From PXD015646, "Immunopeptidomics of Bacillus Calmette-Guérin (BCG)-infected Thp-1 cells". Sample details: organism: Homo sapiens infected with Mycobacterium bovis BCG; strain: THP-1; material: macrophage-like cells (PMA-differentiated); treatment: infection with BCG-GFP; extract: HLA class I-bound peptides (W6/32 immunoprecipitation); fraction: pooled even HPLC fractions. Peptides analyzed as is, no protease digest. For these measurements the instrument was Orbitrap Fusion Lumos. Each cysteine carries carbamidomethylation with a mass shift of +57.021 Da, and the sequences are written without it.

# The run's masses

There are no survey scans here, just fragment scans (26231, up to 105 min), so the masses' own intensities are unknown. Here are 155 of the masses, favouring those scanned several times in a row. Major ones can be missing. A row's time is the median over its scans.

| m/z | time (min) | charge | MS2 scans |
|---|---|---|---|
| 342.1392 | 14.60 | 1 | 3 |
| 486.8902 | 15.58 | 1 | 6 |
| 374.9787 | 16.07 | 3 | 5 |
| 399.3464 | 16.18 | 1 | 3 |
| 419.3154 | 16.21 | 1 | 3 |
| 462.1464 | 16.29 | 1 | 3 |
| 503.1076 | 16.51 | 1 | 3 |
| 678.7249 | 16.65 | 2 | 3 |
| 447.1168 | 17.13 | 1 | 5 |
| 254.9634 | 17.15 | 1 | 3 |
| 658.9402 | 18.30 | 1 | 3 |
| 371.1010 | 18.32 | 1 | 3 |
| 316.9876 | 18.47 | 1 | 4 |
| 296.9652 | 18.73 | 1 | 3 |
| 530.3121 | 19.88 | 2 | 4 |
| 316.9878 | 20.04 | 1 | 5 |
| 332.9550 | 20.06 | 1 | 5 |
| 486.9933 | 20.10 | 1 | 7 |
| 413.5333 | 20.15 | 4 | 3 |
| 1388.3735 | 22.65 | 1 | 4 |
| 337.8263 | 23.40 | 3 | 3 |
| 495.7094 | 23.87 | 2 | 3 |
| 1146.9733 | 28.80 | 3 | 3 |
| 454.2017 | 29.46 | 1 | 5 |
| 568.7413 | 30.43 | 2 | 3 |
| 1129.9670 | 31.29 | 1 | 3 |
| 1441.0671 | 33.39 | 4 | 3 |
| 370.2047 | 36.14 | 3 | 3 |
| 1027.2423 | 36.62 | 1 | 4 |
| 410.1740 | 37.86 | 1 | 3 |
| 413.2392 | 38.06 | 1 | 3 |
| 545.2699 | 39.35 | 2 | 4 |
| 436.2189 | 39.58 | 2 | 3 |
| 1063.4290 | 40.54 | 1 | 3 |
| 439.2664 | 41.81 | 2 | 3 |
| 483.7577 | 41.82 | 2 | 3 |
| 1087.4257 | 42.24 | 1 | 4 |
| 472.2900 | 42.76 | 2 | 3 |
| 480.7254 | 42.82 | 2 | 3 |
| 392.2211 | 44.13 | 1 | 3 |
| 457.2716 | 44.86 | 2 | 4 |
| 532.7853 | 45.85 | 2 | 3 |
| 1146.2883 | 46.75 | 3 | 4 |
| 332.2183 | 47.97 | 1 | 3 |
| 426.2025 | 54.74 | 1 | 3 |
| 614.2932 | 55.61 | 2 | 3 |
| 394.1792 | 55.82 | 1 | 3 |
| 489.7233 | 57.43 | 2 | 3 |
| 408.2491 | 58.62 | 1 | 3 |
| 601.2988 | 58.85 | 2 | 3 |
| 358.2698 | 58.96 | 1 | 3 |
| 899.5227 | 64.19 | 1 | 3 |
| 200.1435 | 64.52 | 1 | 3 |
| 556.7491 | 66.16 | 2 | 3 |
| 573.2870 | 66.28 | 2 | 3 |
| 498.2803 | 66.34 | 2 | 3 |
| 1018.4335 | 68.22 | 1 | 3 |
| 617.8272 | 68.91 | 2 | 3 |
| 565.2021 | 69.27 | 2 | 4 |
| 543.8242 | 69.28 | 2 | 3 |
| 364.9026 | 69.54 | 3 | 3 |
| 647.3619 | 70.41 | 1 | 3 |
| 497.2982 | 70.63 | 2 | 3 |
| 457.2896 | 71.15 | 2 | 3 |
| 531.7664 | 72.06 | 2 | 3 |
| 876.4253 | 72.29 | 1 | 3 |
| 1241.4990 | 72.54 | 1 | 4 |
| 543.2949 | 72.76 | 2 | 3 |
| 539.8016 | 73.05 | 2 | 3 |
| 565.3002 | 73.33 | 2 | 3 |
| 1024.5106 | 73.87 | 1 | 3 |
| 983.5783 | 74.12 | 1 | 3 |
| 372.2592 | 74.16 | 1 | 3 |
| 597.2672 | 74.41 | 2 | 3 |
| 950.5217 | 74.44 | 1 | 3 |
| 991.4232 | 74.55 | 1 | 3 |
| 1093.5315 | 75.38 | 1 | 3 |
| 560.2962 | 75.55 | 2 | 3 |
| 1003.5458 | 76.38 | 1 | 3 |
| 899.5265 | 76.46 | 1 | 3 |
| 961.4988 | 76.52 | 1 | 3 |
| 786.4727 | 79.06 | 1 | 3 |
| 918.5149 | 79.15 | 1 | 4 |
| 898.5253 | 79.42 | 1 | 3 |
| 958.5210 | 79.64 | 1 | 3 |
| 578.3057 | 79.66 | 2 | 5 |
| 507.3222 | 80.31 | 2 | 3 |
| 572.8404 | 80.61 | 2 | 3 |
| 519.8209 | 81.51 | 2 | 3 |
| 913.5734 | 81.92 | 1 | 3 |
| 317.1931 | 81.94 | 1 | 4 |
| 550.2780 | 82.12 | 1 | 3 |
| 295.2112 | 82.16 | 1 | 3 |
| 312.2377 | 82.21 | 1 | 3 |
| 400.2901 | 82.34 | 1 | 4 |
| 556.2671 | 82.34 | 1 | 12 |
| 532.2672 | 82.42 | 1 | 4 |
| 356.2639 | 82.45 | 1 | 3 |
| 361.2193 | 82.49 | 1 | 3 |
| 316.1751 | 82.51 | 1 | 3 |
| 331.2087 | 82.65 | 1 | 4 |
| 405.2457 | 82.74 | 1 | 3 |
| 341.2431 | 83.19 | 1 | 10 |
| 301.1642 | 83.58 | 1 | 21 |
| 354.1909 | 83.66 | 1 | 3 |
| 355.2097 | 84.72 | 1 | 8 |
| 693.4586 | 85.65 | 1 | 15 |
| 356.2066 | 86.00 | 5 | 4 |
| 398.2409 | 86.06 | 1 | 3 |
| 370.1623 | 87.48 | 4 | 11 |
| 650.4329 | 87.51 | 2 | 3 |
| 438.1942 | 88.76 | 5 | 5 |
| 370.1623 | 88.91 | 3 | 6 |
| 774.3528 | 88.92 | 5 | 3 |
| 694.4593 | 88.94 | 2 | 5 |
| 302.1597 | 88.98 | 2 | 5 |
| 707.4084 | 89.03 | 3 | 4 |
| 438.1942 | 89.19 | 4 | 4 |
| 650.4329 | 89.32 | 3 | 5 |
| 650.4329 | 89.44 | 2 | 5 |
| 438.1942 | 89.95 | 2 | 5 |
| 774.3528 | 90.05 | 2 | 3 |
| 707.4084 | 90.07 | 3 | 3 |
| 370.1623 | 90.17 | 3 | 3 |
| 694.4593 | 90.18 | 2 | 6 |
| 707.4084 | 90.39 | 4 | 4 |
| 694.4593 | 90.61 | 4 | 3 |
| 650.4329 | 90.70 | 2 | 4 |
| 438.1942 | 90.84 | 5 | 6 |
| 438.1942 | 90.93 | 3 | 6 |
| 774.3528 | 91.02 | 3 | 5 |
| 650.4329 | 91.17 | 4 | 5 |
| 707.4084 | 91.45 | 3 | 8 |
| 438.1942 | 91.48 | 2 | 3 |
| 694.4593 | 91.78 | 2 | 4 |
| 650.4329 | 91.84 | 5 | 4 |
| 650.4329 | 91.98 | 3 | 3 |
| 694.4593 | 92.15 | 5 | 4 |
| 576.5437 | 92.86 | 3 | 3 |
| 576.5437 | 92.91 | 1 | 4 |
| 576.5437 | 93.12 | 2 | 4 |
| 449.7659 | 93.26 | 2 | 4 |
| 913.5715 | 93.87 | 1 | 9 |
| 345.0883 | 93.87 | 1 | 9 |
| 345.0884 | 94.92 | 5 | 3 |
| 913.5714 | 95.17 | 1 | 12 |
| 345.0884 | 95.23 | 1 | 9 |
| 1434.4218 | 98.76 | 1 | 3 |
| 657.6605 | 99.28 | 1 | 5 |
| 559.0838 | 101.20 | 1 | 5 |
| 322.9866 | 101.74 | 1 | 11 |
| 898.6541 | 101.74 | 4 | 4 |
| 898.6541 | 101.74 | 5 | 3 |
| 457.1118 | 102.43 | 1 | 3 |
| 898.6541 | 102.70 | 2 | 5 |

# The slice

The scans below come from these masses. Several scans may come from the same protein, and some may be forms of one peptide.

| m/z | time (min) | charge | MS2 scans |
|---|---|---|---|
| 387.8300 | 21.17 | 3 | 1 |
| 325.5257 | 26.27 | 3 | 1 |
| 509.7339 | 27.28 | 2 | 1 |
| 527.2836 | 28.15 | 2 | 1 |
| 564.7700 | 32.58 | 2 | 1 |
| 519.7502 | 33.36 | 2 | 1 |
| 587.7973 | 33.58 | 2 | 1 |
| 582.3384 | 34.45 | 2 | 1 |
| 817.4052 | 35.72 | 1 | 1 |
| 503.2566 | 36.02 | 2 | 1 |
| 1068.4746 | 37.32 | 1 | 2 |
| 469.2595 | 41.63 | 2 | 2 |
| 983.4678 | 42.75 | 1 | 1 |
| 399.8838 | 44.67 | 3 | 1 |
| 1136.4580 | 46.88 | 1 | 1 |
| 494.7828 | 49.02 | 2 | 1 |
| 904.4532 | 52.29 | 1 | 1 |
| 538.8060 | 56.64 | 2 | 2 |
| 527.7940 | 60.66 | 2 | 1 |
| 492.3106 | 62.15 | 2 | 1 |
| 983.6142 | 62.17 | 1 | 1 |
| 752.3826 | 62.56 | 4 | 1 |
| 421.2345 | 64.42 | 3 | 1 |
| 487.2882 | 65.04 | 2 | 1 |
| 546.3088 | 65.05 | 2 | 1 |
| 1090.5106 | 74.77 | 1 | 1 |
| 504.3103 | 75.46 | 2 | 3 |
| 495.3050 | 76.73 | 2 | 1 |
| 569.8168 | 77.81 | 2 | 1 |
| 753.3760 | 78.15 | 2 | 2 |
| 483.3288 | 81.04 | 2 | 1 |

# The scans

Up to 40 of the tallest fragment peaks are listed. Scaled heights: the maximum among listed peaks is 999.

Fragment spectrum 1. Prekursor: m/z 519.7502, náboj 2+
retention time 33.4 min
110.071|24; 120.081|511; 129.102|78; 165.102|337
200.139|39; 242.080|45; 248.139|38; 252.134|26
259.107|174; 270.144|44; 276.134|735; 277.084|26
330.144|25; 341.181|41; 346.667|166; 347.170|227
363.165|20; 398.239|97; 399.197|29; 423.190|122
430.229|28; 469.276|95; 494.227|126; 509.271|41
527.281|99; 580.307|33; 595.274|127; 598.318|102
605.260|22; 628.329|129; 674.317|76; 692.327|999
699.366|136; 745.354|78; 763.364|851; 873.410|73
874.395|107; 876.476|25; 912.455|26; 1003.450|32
Assignment: FQAPTAKEM(ox) (prob. 0.99)
Protein: PH and SEC7 domain-containing protein 4 (PSD4, Q8NDX1, Homo sapiens)
Fragment matches: 120.081 is immonium F | 200.139 is int(AK) | 248.139 is a2 | 252.134 is int(APT-H2O) | 259.107 is b2-NH3 | 270.144 is int(APT) | 276.134 is b2 | 277.084 is y2-H2O | 330.144 is b3-NH3 | 341.181 is int(APTA) | 346.667 is y6^2 | 347.170 is b3 | 398.239 is int(PTAK) | 423.190 is y3 | 430.229 is y4-CH4SO | 494.227 is y4 | 527.281 is int(PTAKE) | 595.274 is y5 | 628.329 is y6-CH4SO | 674.317 is y6-H2O | 692.327 is y6 | 699.366 is y7-CH4SO | 745.354 is y7-H2O | 763.364 is y7 | 873.410 is y8-H2O | 874.395 is y8-NH3

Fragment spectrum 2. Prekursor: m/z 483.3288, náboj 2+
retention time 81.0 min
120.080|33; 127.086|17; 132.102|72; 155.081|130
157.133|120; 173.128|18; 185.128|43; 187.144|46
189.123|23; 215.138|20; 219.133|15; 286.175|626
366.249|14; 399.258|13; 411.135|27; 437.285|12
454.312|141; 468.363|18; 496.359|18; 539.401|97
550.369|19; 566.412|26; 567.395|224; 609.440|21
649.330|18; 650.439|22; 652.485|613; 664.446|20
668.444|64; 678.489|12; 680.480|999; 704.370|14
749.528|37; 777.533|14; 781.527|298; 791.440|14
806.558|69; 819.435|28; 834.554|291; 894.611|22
Assignment: ALLRLLPGL (prob. 0.99)
Protein: Negative elongation factor B (NELFB, Q8WX92, Homo sapiens)
Fragment matches: 127.086 is int(PG-CO) | 132.102 is y1 | 155.081 is int(PG) | 157.133 is a2 | 185.128 is b2 | 189.123 is y2 | 286.175 is y3 | 399.258 is y4 | 437.285 is b4-NH3 | 454.312 is b4 | 496.359 is int(LLRL) | 539.401 is a5 | 550.369 is b5-NH3 | 567.395 is b5 | 652.485 is a6 | 668.444 is y6 | 680.480 is b6 | 777.533 is b7 | 781.527 is y7 | 806.558 is a8 | 834.554 is b8 | 894.611 is y8

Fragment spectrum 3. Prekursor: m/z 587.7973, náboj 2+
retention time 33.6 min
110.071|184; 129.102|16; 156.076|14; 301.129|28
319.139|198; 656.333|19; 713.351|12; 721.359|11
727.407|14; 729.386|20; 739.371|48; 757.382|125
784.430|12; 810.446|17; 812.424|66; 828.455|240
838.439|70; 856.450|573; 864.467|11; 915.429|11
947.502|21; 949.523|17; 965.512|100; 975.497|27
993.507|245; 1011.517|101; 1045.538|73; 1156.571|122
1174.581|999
Assignment: ELREQTVHY (prob. 0.99)
Protein: OTU domain-containing protein 1 (OTUD1, Q5VV17, Homo sapiens)
Fragment matches: 110.071 is immonium H | 301.129 is y2-H2O | 319.139 is y2 | 656.333 is b5 | 729.386 is a6 | 739.371 is b6-H2O | 757.382 is b6 | 828.455 is a7 | 838.439 is b7-H2O | 856.450 is b7 | 915.429 is y7-NH3 | 965.512 is a8 | 975.497 is b8-H2O | 993.507 is b8 | 1045.538 is y8 | 1174.581 is precursor

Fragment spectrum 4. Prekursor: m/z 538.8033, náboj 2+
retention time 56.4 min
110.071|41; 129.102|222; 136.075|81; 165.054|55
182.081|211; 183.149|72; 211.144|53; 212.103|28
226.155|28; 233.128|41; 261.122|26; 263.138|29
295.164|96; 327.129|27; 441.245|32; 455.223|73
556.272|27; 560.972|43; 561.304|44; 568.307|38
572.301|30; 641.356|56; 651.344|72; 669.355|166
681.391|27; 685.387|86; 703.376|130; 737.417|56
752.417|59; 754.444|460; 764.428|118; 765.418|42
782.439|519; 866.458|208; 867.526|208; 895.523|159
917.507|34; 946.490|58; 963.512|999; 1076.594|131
Assignment: LPNDKTLLY (prob. 0.99)
Protein: U3 small nucleolar RNA-associated protein 4 homolog (UTP4, Q969X6, Homo sapiens)
Fragment matches: 136.075 is immonium Y | 182.081 is y1 | 183.149 is a2 | 211.144 is b2 | 212.103 is int(PN) | 295.164 is y2 | 327.129 is int(PND) | 455.223 is int(PNDK) | 556.272 is int(PNDKT) | 568.307 is b5 | 641.356 is a6 | 651.344 is b6-H2O | 669.355 is b6 | 752.417 is y6 | 754.444 is a7 | 764.428 is b7-H2O | 765.418 is b7-NH3 | 782.439 is b7 | 866.458 is y7 | 867.526 is a8 | 895.523 is b8 | 946.490 is y8-NH3 | 963.512 is y8 | 1076.594 is precursor

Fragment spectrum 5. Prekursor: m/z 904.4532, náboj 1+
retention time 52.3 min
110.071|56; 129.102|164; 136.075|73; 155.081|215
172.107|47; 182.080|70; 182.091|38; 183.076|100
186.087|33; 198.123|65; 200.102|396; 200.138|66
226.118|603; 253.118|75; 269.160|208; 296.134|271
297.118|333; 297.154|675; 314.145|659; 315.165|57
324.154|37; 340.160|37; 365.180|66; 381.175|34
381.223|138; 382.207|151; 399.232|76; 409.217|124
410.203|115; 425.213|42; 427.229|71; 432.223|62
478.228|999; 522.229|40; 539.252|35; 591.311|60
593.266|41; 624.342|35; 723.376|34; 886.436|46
Assignment: QANIPGAAY (prob. 0.99)
Protein: Cell adhesion molecule CEACAM4 (CEACAM4, O75871, Homo sapiens)
Fragment matches: 136.075 is immonium Y | 155.081 is int(PG) | 172.107 is a2 | 182.080 is y1 | 186.087 is int(AN) | 200.102 is b2 | 226.118 is int(PGA) | 253.118 is y2 | 297.154 is int(PGAA) | 314.145 is b3 | 324.154 is y3 | 381.175 is y4 | 382.207 is int(NIPG) | 399.232 is a4 | 409.217 is b4-H2O | 410.203 is b4-NH3 | 427.229 is b4 | 478.228 is y5 | 591.311 is y6 | 723.376 is b8 | 886.436 is precursor-H2O

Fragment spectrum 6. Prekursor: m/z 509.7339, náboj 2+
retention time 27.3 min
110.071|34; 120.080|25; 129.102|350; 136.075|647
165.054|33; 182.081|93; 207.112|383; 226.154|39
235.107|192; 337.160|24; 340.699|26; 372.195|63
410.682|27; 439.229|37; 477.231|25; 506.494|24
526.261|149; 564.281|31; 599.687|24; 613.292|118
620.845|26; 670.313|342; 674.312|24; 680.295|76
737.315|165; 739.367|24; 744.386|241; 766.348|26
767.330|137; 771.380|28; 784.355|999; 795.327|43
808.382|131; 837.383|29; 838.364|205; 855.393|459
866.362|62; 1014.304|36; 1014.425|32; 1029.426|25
Assignment: YANGSSTRY (prob. 0.99)
Protein: Phosphoacetylglucosamine mutase (PGM3, O95394, Homo sapiens)
Fragment matches: 136.075 is immonium Y | 182.081 is y1 | 207.112 is a2 | 235.107 is b2 | 410.682 is b8-NH3^2 | 439.229 is y3 | 526.261 is y4 | 613.292 is y5 | 670.313 is y6 | 766.348 is y7-H2O | 767.330 is y7-NH3 | 784.355 is y7 | 837.383 is b8 | 838.364 is y8-NH3 | 855.393 is y8

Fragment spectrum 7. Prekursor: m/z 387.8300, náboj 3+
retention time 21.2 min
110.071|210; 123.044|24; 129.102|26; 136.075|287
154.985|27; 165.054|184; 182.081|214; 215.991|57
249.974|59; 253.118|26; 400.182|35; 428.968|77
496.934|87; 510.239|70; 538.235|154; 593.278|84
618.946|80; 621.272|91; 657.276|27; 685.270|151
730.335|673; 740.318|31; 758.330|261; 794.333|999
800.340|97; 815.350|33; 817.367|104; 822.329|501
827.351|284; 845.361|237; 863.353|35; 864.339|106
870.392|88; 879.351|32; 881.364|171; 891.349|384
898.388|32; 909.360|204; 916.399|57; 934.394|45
Assignment: HERDM(ox)HSAY (prob. 0.99)
Protein: U1 small nuclear ribonucleoprotein 70 kDa (SNRNP70, P08621, Homo sapiens)
Fragment matches: 110.071 is immonium H | 136.075 is immonium Y | 182.081 is y1 | 253.118 is y2 | 510.239 is a4 | 538.235 is b4 | 621.272 is b5-CH4SO | 657.276 is a5 | 685.270 is b5 | 758.330 is b6-CH4SO | 794.333 is a6 | 822.329 is b6 | 845.361 is b7-CH4SO | 881.364 is a7 | 891.349 is b7-H2O | 909.360 is b7 | 916.399 is b8-CH4SO

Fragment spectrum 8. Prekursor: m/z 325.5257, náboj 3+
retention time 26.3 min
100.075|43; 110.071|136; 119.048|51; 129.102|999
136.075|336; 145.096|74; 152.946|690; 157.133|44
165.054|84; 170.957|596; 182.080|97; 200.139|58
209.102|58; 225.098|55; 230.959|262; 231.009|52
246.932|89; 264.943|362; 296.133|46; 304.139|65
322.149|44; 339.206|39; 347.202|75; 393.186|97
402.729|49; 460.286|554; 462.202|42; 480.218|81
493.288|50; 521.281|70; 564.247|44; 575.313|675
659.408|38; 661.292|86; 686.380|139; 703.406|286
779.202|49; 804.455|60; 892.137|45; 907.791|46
Assignment: VATKDTRAL (prob. 0.99)
Protein: Metastasis-associated protein MTA2 (MTA2, O94776, Homo sapiens)
Fragment matches: 402.729 is y7^2 | 460.286 is y4 | 575.313 is y5 | 686.380 is y6-NH3 | 703.406 is y6 | 804.455 is y7

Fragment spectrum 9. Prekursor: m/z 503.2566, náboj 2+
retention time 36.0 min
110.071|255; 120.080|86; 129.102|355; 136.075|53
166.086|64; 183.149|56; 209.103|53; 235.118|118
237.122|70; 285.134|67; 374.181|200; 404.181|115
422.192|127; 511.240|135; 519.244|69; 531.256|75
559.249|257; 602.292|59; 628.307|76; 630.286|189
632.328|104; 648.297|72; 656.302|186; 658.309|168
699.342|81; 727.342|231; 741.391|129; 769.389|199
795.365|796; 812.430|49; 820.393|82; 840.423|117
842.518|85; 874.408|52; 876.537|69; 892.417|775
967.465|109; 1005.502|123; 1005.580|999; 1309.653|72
Assignment: LPHFHHAF (prob. 0.99)
Protein: Zinc finger protein PLAGL1 (PLAGL1, Q9UM63, Homo sapiens)
Fragment matches: 110.071 is immonium H | 120.080 is immonium F | 166.086 is y1 | 183.149 is a2 | 209.103 is int(HA) | 235.118 is int(PH) | 237.122 is y2 | 285.134 is int(HF) | 374.181 is y3 | 422.192 is int(HFH) | 511.240 is y4 | 519.244 is int(PHFH) | 559.249 is int(HFHH) | 632.328 is b5 | 656.302 is int(PHFHH) | 658.309 is y5 | 727.342 is int(PHFHHA) | 741.391 is a6 | 769.389 is b6 | 795.365 is y6 | 812.430 is a7 | 840.423 is b7 | 892.417 is y7 | 1005.502 is precursor

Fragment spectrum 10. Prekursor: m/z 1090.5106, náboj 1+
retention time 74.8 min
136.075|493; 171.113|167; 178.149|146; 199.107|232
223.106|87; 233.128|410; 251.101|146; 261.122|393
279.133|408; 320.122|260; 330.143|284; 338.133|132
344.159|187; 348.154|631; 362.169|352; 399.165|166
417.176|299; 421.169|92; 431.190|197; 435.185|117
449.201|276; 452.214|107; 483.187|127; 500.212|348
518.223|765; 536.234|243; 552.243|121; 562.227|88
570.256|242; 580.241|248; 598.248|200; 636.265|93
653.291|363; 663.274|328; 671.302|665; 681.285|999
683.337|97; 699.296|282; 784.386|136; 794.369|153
Assignment: TPYSSYIPY (prob. 0.99)
Protein: Ataxin-2-like protein (ATXN2L, Q8WWM7, Homo sapiens)
Fragment matches: 136.075 is immonium Y | 171.113 is a2 | 199.107 is b2 | 223.106 is int(YS-CO) | 251.101 is int(YS) | 261.122 is y2-H2O | 279.133 is y2 | 320.122 is int(YSS-H2O) | 330.143 is int(PYS-H2O) | 338.133 is int(YSS) | 348.154 is int(PYS) | 362.169 is b3 | 431.190 is b4-H2O | 435.185 is int(PYSS) | 449.201 is b4 | 518.223 is b5-H2O | 536.234 is b5 | 598.248 is int(PYSSY) | 671.302 is a6 | 681.285 is b6-H2O | 699.296 is b6 | 794.369 is b7-H2O

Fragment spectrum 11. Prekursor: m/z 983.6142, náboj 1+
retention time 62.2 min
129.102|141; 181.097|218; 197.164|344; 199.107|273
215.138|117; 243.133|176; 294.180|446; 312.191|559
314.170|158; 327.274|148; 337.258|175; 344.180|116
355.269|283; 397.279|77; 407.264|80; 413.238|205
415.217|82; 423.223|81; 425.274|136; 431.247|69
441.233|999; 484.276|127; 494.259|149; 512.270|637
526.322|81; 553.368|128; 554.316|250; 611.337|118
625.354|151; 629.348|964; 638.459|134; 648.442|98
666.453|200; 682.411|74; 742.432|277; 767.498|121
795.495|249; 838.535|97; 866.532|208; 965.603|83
Assignment: KILPTLEAV (prob. 0.99)
Protein: Interleukin enhancer-binding factor 2 (ILF2, Q12905, Homo sapiens)
Fragment matches: 294.180 is int(LPT-H2O) | 312.191 is int(LPT) | 314.170 is int(LEA) | 327.274 is a3 | 344.180 is int(TLE) | 355.269 is b3 | 413.238 is y4-H2O | 415.217 is int(TLEA) | 425.274 is int(ILPT) | 431.247 is y4 | 441.233 is int(PTLE) | 512.270 is int(PTLEA) | 553.368 is b5 | 611.337 is y6-H2O | 629.348 is y6 | 638.459 is a6 | 648.442 is b6-H2O | 666.453 is b6 | 742.432 is y7 | 767.498 is a7 | 795.495 is b7 | 838.535 is a8 | 866.532 is b8 | 965.603 is precursor-H2O

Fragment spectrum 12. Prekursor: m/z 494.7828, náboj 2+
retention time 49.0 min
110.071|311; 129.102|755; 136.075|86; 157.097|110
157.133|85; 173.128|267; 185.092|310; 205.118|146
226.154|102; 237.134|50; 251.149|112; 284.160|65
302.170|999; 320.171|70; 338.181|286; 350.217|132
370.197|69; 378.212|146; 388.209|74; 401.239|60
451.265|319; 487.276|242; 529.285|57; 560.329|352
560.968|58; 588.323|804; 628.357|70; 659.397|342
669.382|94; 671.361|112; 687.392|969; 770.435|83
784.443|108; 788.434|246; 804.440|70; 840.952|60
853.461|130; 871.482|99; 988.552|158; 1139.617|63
Assignment: SLHLHVPSV (prob. 0.99)
Protein: Mediator of RNA polymerase II transcription subunit 13 (MED13, Q9UHV7, Homo sapiens)
Fragment matches: 110.071 is immonium H | 157.097 is int(PS-CO) | 173.128 is a2 | 185.092 is int(PS) | 205.118 is y2 | 237.134 is int(HV) | 251.149 is int(LH) | 284.160 is y3-H2O | 302.170 is y3 | 320.171 is b3-H2O | 338.181 is b3 | 350.217 is int(LHV) | 388.209 is int(HLH) | 401.239 is y4 | 451.265 is b4 | 487.276 is int(HLHV) | 560.329 is a5 | 588.323 is b5 | 659.397 is a6 | 669.382 is b6-H2O | 687.392 is b6 | 770.435 is y7-H2O | 784.443 is b7 | 788.434 is y7 | 853.461 is b8-H2O | 871.482 is b8 | 988.552 is precursor

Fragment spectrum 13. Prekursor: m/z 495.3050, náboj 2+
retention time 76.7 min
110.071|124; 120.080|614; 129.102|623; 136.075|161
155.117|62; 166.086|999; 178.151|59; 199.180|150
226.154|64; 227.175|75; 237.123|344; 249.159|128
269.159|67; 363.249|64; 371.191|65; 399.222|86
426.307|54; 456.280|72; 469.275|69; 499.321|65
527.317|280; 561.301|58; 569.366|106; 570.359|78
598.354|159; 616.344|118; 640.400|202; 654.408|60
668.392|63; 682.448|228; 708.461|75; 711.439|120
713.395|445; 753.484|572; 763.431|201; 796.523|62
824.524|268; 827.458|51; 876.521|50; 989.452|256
Assignment: LLKVDLAAF (prob. 0.99)
Protein: mRNA export factor GLE1 (GLE1, Q53GS7, Homo sapiens)
Fragment matches: 120.080 is immonium F | 166.086 is y1 | 199.180 is a2 | 227.175 is b2 | 237.123 is y2 | 371.191 is int(DLAA) | 399.222 is int(VDLA) | 456.280 is int(LKVD) | 569.366 is b5 | 682.448 is b6 | 753.484 is b7 | 763.431 is y7 | 796.523 is a8 | 824.524 is b8 | 876.521 is y8

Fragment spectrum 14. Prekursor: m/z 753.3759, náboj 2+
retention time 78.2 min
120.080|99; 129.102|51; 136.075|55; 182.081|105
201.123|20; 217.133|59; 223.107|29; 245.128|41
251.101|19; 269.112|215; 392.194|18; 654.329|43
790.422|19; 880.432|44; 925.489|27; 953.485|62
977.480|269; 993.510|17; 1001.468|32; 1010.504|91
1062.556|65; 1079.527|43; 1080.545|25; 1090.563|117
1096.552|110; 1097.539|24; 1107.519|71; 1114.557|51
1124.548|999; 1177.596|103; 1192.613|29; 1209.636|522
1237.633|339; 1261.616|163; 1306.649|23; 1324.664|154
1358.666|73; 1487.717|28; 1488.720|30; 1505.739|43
Assignment: FPFLREYGNISY (prob. 0.99)
Protein: Transmembrane protein 185A (TMEM185A, Q8NFB2, Homo sapiens) (or a close relative)
Fragment matches: 120.080 is immonium F | 136.075 is immonium Y | 182.081 is y1 | 201.123 is int(IS) | 217.133 is a2 | 245.128 is b2 | 251.101 is y2-H2O | 269.112 is y2 | 392.194 is b3 | 654.329 is b11-NH3^2 | 790.422 is b6 | 925.489 is a7 | 953.485 is b7 | 1001.468 is y8 | 1010.504 is b8 | 1096.552 is a9 | 1107.519 is b9-NH3 | 1114.557 is y9 | 1124.548 is b9 | 1209.636 is a10 | 1237.633 is b10 | 1261.616 is y10 | 1306.649 is b11-H2O | 1324.664 is b11 | 1358.666 is y11 | 1505.739 is precursor

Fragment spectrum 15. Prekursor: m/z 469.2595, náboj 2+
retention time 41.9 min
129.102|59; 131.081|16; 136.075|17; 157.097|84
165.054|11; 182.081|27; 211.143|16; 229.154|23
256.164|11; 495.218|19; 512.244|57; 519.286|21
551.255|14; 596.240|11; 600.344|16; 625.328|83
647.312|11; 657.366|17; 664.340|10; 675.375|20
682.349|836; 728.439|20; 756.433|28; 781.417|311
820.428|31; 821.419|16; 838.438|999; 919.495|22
Assignment: VGVGIRSSY (prob. 0.99)
Protein: DNA replication licensing factor MCM5 (MCM5, P33992, Homo sapiens)
Fragment matches: 129.102 is a2 | 136.075 is immonium Y | 157.097 is b2 | 182.081 is y1 | 256.164 is b3 | 495.218 is y4-NH3 | 512.244 is y4 | 625.328 is y5 | 664.340 is y6-H2O | 682.349 is y6 | 728.439 is a8 | 756.433 is b8 | 781.417 is y7 | 820.428 is y8-H2O | 821.419 is y8-NH3 | 838.438 is y8

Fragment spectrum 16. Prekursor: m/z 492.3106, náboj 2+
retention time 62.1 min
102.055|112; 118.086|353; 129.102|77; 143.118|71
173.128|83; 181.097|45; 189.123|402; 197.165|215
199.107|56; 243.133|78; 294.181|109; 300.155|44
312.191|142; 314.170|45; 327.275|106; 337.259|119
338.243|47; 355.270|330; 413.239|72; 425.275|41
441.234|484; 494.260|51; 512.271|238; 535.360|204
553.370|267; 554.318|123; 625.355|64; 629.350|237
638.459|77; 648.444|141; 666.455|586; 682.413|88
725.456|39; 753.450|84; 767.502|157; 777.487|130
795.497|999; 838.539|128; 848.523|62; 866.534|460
The same neutral mass as scan 11, in a different charge state and at about the same time. Recurring here: scan 11's b3, b5, b6, b7, b8 and y6.
Assignment: KILPTLEAV (prob. 0.99)
Protein: Interleukin enhancer-binding factor 2 (ILF2, Q12905, Homo sapiens)
Fragment matches: 102.055 is immonium E | 118.086 is y1 | 181.097 is int(PT-H2O) | 189.123 is y2 | 199.107 is int(PT) | 243.133 is int(LE) | 294.181 is int(LPT-H2O) | 300.155 is y3-H2O | 312.191 is int(LPT) | 314.170 is int(LEA) | 327.275 is a3 | 337.259 is b3-H2O | 338.243 is b3-NH3 | 355.270 is b3 | 413.239 is y4-H2O | 425.275 is int(ILPT) | 441.234 is int(PTLE) | 512.271 is int(PTLEA) | 535.360 is b5-H2O | 553.370 is b5 | 629.350 is y6 | 638.459 is a6 | 648.444 is b6-H2O | 666.455 is b6 | 767.502 is a7 | 777.487 is b7-H2O | 795.497 is b7 | 838.539 is a8 | 848.523 is b8-H2O | 866.534 is b8

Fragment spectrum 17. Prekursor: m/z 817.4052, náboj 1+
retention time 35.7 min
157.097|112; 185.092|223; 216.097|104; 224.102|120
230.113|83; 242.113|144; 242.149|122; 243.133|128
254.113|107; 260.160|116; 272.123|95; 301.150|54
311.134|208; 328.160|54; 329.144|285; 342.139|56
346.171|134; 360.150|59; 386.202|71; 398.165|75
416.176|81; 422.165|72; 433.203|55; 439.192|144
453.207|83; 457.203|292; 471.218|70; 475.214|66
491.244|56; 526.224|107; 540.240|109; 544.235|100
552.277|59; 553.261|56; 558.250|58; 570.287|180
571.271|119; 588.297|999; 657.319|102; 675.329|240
Assignment: AASPSGSQL (prob. 0.99)
Protein: U3 small nucleolar RNA-associated protein 4 homolog (UTP4, Q969X6, Homo sapiens)
Fragment matches: 157.097 is int(SP-CO) | 185.092 is int(SP) | 216.097 is int(SQ) | 224.102 is int(PSG-H2O) | 230.113 is b3 | 242.113 is int(PSG) | 242.149 is y2-H2O | 254.113 is int(SPS-H2O) | 260.160 is y2 | 272.123 is int(SPS) | 329.144 is int(SPSG) | 360.150 is int(SGSQ) | 386.202 is y4-H2O | 453.207 is b6-H2O | 457.203 is int(PSGSQ) | 471.218 is b6 | 491.244 is y5 | 540.240 is b7-H2O | 558.250 is b7 | 570.287 is y6-H2O | 571.271 is y6-NH3 | 588.297 is y6 | 657.319 is y7-H2O | 675.329 is y7

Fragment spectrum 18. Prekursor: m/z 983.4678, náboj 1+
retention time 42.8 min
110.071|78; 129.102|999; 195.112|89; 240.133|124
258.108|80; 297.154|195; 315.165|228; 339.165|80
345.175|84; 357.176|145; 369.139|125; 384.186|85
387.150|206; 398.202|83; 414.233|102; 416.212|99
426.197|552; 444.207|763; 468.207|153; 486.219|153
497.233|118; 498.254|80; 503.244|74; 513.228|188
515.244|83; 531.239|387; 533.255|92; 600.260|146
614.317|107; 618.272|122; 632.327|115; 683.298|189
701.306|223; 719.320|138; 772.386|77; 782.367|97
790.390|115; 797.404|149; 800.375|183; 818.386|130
Assignment: DAKESSTVF (prob. 0.99)
Protein: Elongin-B (ELOB, Q15370, Homo sapiens)
Fragment matches: 315.165 is b3 | 345.175 is int(KES) | 416.212 is a4 | 426.197 is b4-H2O | 444.207 is b4 | 503.244 is a5 | 513.228 is b5-H2O | 531.239 is b5 | 600.260 is b6-H2O | 618.272 is b6 | 701.306 is b7-H2O | 719.320 is b7 | 790.390 is a8 | 797.404 is y7 | 800.375 is b8-H2O | 818.386 is b8

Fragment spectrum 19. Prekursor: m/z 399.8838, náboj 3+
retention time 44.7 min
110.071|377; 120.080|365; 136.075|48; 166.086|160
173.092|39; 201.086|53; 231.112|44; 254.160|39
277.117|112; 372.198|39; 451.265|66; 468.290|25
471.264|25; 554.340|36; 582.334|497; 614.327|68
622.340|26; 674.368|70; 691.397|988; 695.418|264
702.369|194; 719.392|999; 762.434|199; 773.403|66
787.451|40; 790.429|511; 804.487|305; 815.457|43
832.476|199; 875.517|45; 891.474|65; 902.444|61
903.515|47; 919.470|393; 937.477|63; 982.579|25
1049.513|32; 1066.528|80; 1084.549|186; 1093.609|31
Assignment: LPRLTNHAEF (prob. 0.98)
Protein: WD repeat-containing protein 47 (WDR47, O94967, Homo sapiens)
Fragment matches: 110.071 is immonium H | 120.080 is immonium F | 166.086 is y1 | 277.117 is y2-H2O | 468.290 is int(PRLT) | 582.334 is int(PRLTN) | 695.418 is b6 | 719.392 is int(PRLTNH) | 815.457 is b7-NH3 | 832.476 is b7 | 875.517 is a8 | 903.515 is b8 | 1084.549 is y9

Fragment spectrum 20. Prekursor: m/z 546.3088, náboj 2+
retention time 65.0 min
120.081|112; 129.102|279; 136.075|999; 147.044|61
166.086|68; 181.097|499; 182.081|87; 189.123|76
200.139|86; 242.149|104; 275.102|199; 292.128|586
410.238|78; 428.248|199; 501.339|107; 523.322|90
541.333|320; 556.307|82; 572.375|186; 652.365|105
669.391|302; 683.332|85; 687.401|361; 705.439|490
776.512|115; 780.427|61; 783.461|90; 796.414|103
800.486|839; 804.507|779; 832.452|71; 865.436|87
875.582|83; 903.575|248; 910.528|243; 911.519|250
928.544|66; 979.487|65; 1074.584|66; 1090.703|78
Assignment: YQLDAKLQL (prob. 0.99)
Protein: Plexin-B2 (PLXNB2, O15031, Homo sapiens)
Fragment matches: 136.075 is immonium Y | 200.139 is int(AK) | 242.149 is y2-H2O | 275.102 is b2-NH3 | 292.128 is b2 | 428.248 is int(LDAK) | 501.339 is y4 | 572.375 is y5 | 669.391 is y6-H2O | 687.401 is y6 | 783.461 is y7-NH3 | 800.486 is y7 | 832.452 is b7 | 910.528 is y8-H2O | 911.519 is y8-NH3 | 928.544 is y8

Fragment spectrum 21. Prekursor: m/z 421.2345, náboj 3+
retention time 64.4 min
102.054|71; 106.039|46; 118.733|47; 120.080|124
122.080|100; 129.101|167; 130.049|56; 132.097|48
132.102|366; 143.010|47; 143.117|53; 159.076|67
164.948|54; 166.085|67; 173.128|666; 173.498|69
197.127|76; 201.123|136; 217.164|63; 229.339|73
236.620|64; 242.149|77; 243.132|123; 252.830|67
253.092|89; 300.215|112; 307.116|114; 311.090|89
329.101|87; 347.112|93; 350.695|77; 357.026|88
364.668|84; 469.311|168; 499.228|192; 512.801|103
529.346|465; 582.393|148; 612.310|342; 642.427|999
Assignment: unknown

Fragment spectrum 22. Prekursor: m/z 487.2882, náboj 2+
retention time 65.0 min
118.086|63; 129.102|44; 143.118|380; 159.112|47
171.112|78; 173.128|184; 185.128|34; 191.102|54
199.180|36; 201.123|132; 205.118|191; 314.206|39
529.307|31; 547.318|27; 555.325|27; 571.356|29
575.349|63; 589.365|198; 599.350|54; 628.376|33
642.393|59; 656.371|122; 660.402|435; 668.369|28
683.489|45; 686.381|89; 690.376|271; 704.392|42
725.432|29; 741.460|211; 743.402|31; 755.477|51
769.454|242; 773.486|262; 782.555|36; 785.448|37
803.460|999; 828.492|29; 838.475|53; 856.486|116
Assignment: GILDRTISV (prob. 0.99)
Protein: Sulfide:quinone oxidoreductase, mitochondrial (SQOR, Q9Y6N5, Homo sapiens)
Fragment matches: 118.086 is y1 | 143.118 is a2 | 171.112 is b2 | 173.128 is int(IS-CO) | 201.123 is int(IS) | 205.118 is y2 | 555.325 is b5 | 575.349 is y5 | 628.376 is a6 | 656.371 is b6 | 690.376 is y6 | 741.460 is a7 | 769.454 is b7 | 785.448 is y7-H2O | 803.460 is y7 | 828.492 is a8 | 838.475 is b8-H2O | 856.486 is b8

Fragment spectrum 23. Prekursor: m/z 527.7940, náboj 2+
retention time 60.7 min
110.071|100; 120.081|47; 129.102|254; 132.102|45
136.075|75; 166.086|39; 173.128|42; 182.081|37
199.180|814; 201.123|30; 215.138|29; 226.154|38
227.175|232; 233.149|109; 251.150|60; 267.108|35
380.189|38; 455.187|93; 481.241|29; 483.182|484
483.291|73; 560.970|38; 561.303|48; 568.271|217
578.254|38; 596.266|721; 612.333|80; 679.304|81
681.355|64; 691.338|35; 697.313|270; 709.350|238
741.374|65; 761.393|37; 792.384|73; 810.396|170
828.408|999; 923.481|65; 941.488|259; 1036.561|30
Assignment: LLSEEHITL (prob. 0.99)
Protein: Mediator of RNA polymerase II transcription subunit 13 (MED13, Q9UHV7, Homo sapiens)
Fragment matches: 110.071 is immonium H | 132.102 is y1 | 173.128 is int(LS-CO) | 199.180 is a2 | 201.123 is int(LS) | 215.138 is y2-H2O | 227.175 is b2 | 233.149 is y2 | 251.150 is int(HI) | 267.108 is int(EH) | 380.189 is int(EHI) | 481.241 is int(EHIT) | 483.182 is int(SEEH) | 483.291 is y4 | 612.333 is y5 | 681.355 is a6 | 691.338 is b6-H2O | 709.350 is b6 | 741.374 is y6 | 810.396 is y7-H2O | 828.408 is y7 | 923.481 is b8 | 941.488 is y8

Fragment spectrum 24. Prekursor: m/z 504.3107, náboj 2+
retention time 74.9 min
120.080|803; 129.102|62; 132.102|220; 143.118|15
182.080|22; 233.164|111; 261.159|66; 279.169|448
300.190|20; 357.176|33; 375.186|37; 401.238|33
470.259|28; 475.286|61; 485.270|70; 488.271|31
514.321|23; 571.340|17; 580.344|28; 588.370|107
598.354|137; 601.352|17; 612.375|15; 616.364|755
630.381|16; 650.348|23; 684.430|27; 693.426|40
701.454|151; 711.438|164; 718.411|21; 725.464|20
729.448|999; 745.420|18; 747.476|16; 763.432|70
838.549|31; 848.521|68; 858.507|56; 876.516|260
Assignment: SLVKSTIFI (prob. 0.90)
Protein: Protein ITPRID2 (ITPRID2, P28290, Homo sapiens)
Fragment matches: 120.080 is immonium F | 132.102 is y1 | 261.159 is y2-H2O | 279.169 is y2 | 300.190 is b3 | 475.286 is y4-H2O | 588.370 is a6 | 598.354 is b6-H2O | 616.364 is b6 | 701.454 is a7 | 711.438 is b7-H2O | 729.448 is b7 | 848.521 is a8 | 858.507 is b8-H2O | 876.516 is b8

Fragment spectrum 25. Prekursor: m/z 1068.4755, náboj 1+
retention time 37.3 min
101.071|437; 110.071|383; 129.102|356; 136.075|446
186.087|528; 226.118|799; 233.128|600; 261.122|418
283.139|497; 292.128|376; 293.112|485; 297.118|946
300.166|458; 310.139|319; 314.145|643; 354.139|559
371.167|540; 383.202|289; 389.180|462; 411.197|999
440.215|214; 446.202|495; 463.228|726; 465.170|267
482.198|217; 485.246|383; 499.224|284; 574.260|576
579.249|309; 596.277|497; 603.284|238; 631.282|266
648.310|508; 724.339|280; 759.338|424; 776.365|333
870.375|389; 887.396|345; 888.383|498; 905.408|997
Assignment: YPQGQGQQY (prob. 0.99)
Protein: Protein SSXT (SS18, Q15532, Homo sapiens)
Fragment matches: 101.071 is immonium Q | 136.075 is immonium Y | 233.128 is a2 | 261.122 is b2 | 283.139 is int(PQG) | 292.128 is y2-H2O | 310.139 is y2 | 314.145 is int(QGQ) | 371.167 is int(QGQG) | 389.180 is b3 | 411.197 is int(PQGQ) | 446.202 is b4 | 574.260 is b5 | 596.277 is int(PQGQGQ) | 603.284 is a6 | 631.282 is b6 | 759.338 is b7 | 870.375 is b8-NH3 | 887.396 is b8 | 888.383 is y8-NH3 | 905.408 is y8

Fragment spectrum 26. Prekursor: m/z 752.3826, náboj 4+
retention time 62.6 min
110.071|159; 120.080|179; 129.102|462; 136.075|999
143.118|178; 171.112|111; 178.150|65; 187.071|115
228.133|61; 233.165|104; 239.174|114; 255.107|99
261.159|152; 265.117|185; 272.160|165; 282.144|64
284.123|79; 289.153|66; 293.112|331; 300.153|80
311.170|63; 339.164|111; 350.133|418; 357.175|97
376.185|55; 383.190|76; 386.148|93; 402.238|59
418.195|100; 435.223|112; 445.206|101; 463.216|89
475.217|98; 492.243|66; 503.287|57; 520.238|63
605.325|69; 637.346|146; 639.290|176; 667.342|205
Assignment: none found

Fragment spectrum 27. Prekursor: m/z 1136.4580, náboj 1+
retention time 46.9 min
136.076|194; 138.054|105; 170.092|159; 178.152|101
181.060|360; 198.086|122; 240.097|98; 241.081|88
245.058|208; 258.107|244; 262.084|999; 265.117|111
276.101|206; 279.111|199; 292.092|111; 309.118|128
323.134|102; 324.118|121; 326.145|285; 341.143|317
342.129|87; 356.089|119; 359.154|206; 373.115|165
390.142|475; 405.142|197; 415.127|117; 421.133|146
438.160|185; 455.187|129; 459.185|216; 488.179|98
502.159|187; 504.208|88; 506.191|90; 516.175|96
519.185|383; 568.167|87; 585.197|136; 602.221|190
Assignment: NM(ox)QETYTAY (prob. 0.90)
Protein: Sorting nexin-4 (SNX4, O95219, Homo sapiens)
Fragment matches: 136.076 is immonium Y | 198.086 is b2-CH4SO | 262.084 is b2 | 326.145 is b3-CH4SO | 341.143 is int(QET-H2O) | 359.154 is int(QET) | 390.142 is b3 | 405.142 is int(M(ox)QE) | 455.187 is b4-CH4SO | 502.159 is b4-NH3 | 506.191 is int(M(ox)QET) | 519.185 is b4 | 602.221 is b5-H2O

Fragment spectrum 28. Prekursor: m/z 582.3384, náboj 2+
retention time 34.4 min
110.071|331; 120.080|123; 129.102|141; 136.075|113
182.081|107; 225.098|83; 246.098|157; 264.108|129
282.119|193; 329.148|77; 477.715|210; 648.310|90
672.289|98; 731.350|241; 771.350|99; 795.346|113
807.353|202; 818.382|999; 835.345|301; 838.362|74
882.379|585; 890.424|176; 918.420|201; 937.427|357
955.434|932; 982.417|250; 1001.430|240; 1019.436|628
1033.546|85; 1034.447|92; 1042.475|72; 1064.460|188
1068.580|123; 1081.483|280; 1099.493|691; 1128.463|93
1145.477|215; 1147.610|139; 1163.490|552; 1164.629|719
Assignment: unknown
A peptide near this m/z would explain some peaks: GSHSM(ox)RYFY (2+, m/z 582.25): 182.081 is y1 | 282.119 is b3 | 329.148 is y2 | 648.310 is y4 | 672.289 is b6 | 795.346 is y5 | 882.379 is y6 | 982.417 is b8 | 1019.436 is y7

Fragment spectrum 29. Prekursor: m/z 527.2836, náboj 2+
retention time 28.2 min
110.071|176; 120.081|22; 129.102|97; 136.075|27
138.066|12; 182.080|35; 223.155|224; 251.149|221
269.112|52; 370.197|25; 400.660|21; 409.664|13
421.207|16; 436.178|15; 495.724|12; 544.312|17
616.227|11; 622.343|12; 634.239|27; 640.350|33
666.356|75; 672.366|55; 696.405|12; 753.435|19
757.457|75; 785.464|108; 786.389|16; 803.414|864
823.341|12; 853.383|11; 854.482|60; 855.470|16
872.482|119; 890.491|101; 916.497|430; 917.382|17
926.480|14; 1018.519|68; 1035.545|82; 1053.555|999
Assignment: HLHRAGLSY (prob. 0.99)
Protein: Zinc finger protein 644 (ZNF644, Q9H582, Homo sapiens)
Fragment matches: 110.071 is immonium H | 136.075 is immonium Y | 182.080 is y1 | 223.155 is a2 | 251.149 is b2 | 269.112 is y2 | 370.197 is b3-H2O | 421.207 is y4-H2O | 544.312 is b4 | 666.356 is y6 | 672.366 is b6 | 786.389 is y7-NH3 | 803.414 is y7 | 872.482 is b8 | 916.497 is y8 | 1053.555 is precursor

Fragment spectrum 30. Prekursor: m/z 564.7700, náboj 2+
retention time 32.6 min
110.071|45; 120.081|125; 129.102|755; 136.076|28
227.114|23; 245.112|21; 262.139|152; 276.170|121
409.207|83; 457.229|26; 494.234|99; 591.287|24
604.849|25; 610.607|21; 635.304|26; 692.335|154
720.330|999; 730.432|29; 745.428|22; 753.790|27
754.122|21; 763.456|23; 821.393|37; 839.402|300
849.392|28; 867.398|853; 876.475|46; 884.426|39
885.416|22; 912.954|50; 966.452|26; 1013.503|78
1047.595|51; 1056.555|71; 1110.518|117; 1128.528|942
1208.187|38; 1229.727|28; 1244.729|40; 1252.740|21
Assignment: SRYSPEFKD (prob. 0.99)
Protein: Small ribosomal subunit protein uS7m (MRPS7, Q9Y2R9, Homo sapiens)
Fragment matches: 120.081 is immonium F | 136.076 is immonium Y | 227.114 is b2-NH3 | 245.112 is y2-NH3 | 262.139 is y2 | 276.170 is int(FK) | 409.207 is y3 | 494.234 is b4 | 591.287 is b5 | 635.304 is y5 | 692.335 is a6 | 720.330 is b6 | 839.402 is a7 | 849.392 is b7-H2O | 867.398 is b7 | 1128.528 is precursor

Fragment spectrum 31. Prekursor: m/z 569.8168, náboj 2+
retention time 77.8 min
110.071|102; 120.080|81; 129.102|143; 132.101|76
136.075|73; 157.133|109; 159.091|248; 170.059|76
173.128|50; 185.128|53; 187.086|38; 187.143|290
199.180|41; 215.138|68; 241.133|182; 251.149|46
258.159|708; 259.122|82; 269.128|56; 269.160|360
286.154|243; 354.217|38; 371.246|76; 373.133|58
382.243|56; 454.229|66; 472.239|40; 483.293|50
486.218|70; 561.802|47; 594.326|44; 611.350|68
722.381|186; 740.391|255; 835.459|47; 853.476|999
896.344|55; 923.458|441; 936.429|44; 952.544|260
Assignment: WVLEQTIHL (prob. 0.99)
Protein: DmX-like protein 2 (DMXL2, Q8TDJ6, Homo sapiens) (or a close relative)
Fragment matches: 110.071 is immonium H | 132.101 is y1 | 159.091 is immonium W | 187.143 is int(TI-CO) | 215.138 is int(TI) | 251.149 is y2-H2O | 258.159 is a2 | 269.160 is y2 | 286.154 is b2 | 371.246 is a3 | 382.243 is y3 | 472.239 is int(LEQT) | 483.293 is y4 | 594.326 is y5-NH3 | 611.350 is y5 | 722.381 is y6-H2O | 740.391 is y6 | 835.459 is y7-H2O | 853.476 is y7 | 952.544 is y8

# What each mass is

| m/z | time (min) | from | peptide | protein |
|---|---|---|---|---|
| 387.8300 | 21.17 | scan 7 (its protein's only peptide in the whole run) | HERDM(ox)HSAY | SNRNP70 (rests on one peptide) |
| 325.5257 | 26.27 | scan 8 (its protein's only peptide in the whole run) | VATKDTRAL | MTA2 (rests on one peptide) |
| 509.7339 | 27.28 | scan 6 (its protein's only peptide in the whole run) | YANGSSTRY | PGM3 (rests on one peptide) |
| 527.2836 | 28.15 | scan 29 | HLHRAGLSY | ZNF644 |
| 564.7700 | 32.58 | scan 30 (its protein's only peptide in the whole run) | SRYSPEFKD | MRPS7 (rests on one peptide) |
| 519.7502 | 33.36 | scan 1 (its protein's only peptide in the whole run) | FQAPTAKEM(ox) | PSD4 (rests on one peptide) |
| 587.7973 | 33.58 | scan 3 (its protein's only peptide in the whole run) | ELREQTVHY | OTUD1 (rests on one peptide) |
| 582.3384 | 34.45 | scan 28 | no label | - |
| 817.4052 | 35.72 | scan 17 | AASPSGSQL | UTP4 |
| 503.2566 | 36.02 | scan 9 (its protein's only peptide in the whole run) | LPHFHHAF | PLAGL1 (rests on one peptide) |
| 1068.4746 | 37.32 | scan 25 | YPQGQGQQY | SS18 |
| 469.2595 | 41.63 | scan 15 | VGVGIRSSY | MCM5 |
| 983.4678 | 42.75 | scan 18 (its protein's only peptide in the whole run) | DAKESSTVF | ELOB (rests on one peptide) |
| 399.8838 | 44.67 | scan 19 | LPRLTNHAEF | WDR47 |
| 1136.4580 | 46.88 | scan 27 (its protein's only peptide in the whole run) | NM(ox)QETYTAY | SNX4 (rests on one peptide) |
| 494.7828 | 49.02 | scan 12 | SLHLHVPSV | MED13 |
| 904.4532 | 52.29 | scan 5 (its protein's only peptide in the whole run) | QANIPGAAY | CEACAM4 (rests on one peptide) |
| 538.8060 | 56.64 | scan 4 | LPNDKTLLY | UTP4 |
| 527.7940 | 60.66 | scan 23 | LLSEEHITL | MED13 |
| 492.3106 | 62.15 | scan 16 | KILPTLEAV | ILF2 |
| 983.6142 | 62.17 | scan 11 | KILPTLEAV | ILF2 |
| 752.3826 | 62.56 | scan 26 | no label | - |
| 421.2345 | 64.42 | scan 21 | no label | - |
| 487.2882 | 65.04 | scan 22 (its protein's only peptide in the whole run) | GILDRTISV | SQOR (rests on one peptide) |
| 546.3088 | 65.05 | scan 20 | YQLDAKLQL | PLXNB2 |
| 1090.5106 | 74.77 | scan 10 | TPYSSYIPY | ATXN2L |
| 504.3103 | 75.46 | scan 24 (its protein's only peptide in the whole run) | SLVKSTIFI | ITPRID2 (rests on one peptide) |
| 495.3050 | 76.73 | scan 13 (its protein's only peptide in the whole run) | LLKVDLAAF | GLE1 (rests on one peptide) |
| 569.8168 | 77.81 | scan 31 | WVLEQTIHL | DMXL2 (or a close relative) |
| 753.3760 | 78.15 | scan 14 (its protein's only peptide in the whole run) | FPFLREYGNISY | TMEM185A (or a close relative) (rests on one peptide) |
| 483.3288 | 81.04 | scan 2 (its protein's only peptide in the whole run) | ALLRLLPGL | NELFB (rests on one peptide) |

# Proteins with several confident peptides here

- Scans 4 and 17: 2 peptides of U3 small nucleolar RNA-associated protein 4 homolog (UTP4, Q969X6, Homo sapiens). These scans cover residues 108-116 and 613-621 of its 686 residues.
- Scans 12 and 23: 2 peptides of Mediator of RNA polymerase II transcription subunit 13 (MED13, Q9UHV7, Homo sapiens). These scans cover residues 188-196 and 2099-2107 of its 2174 residues.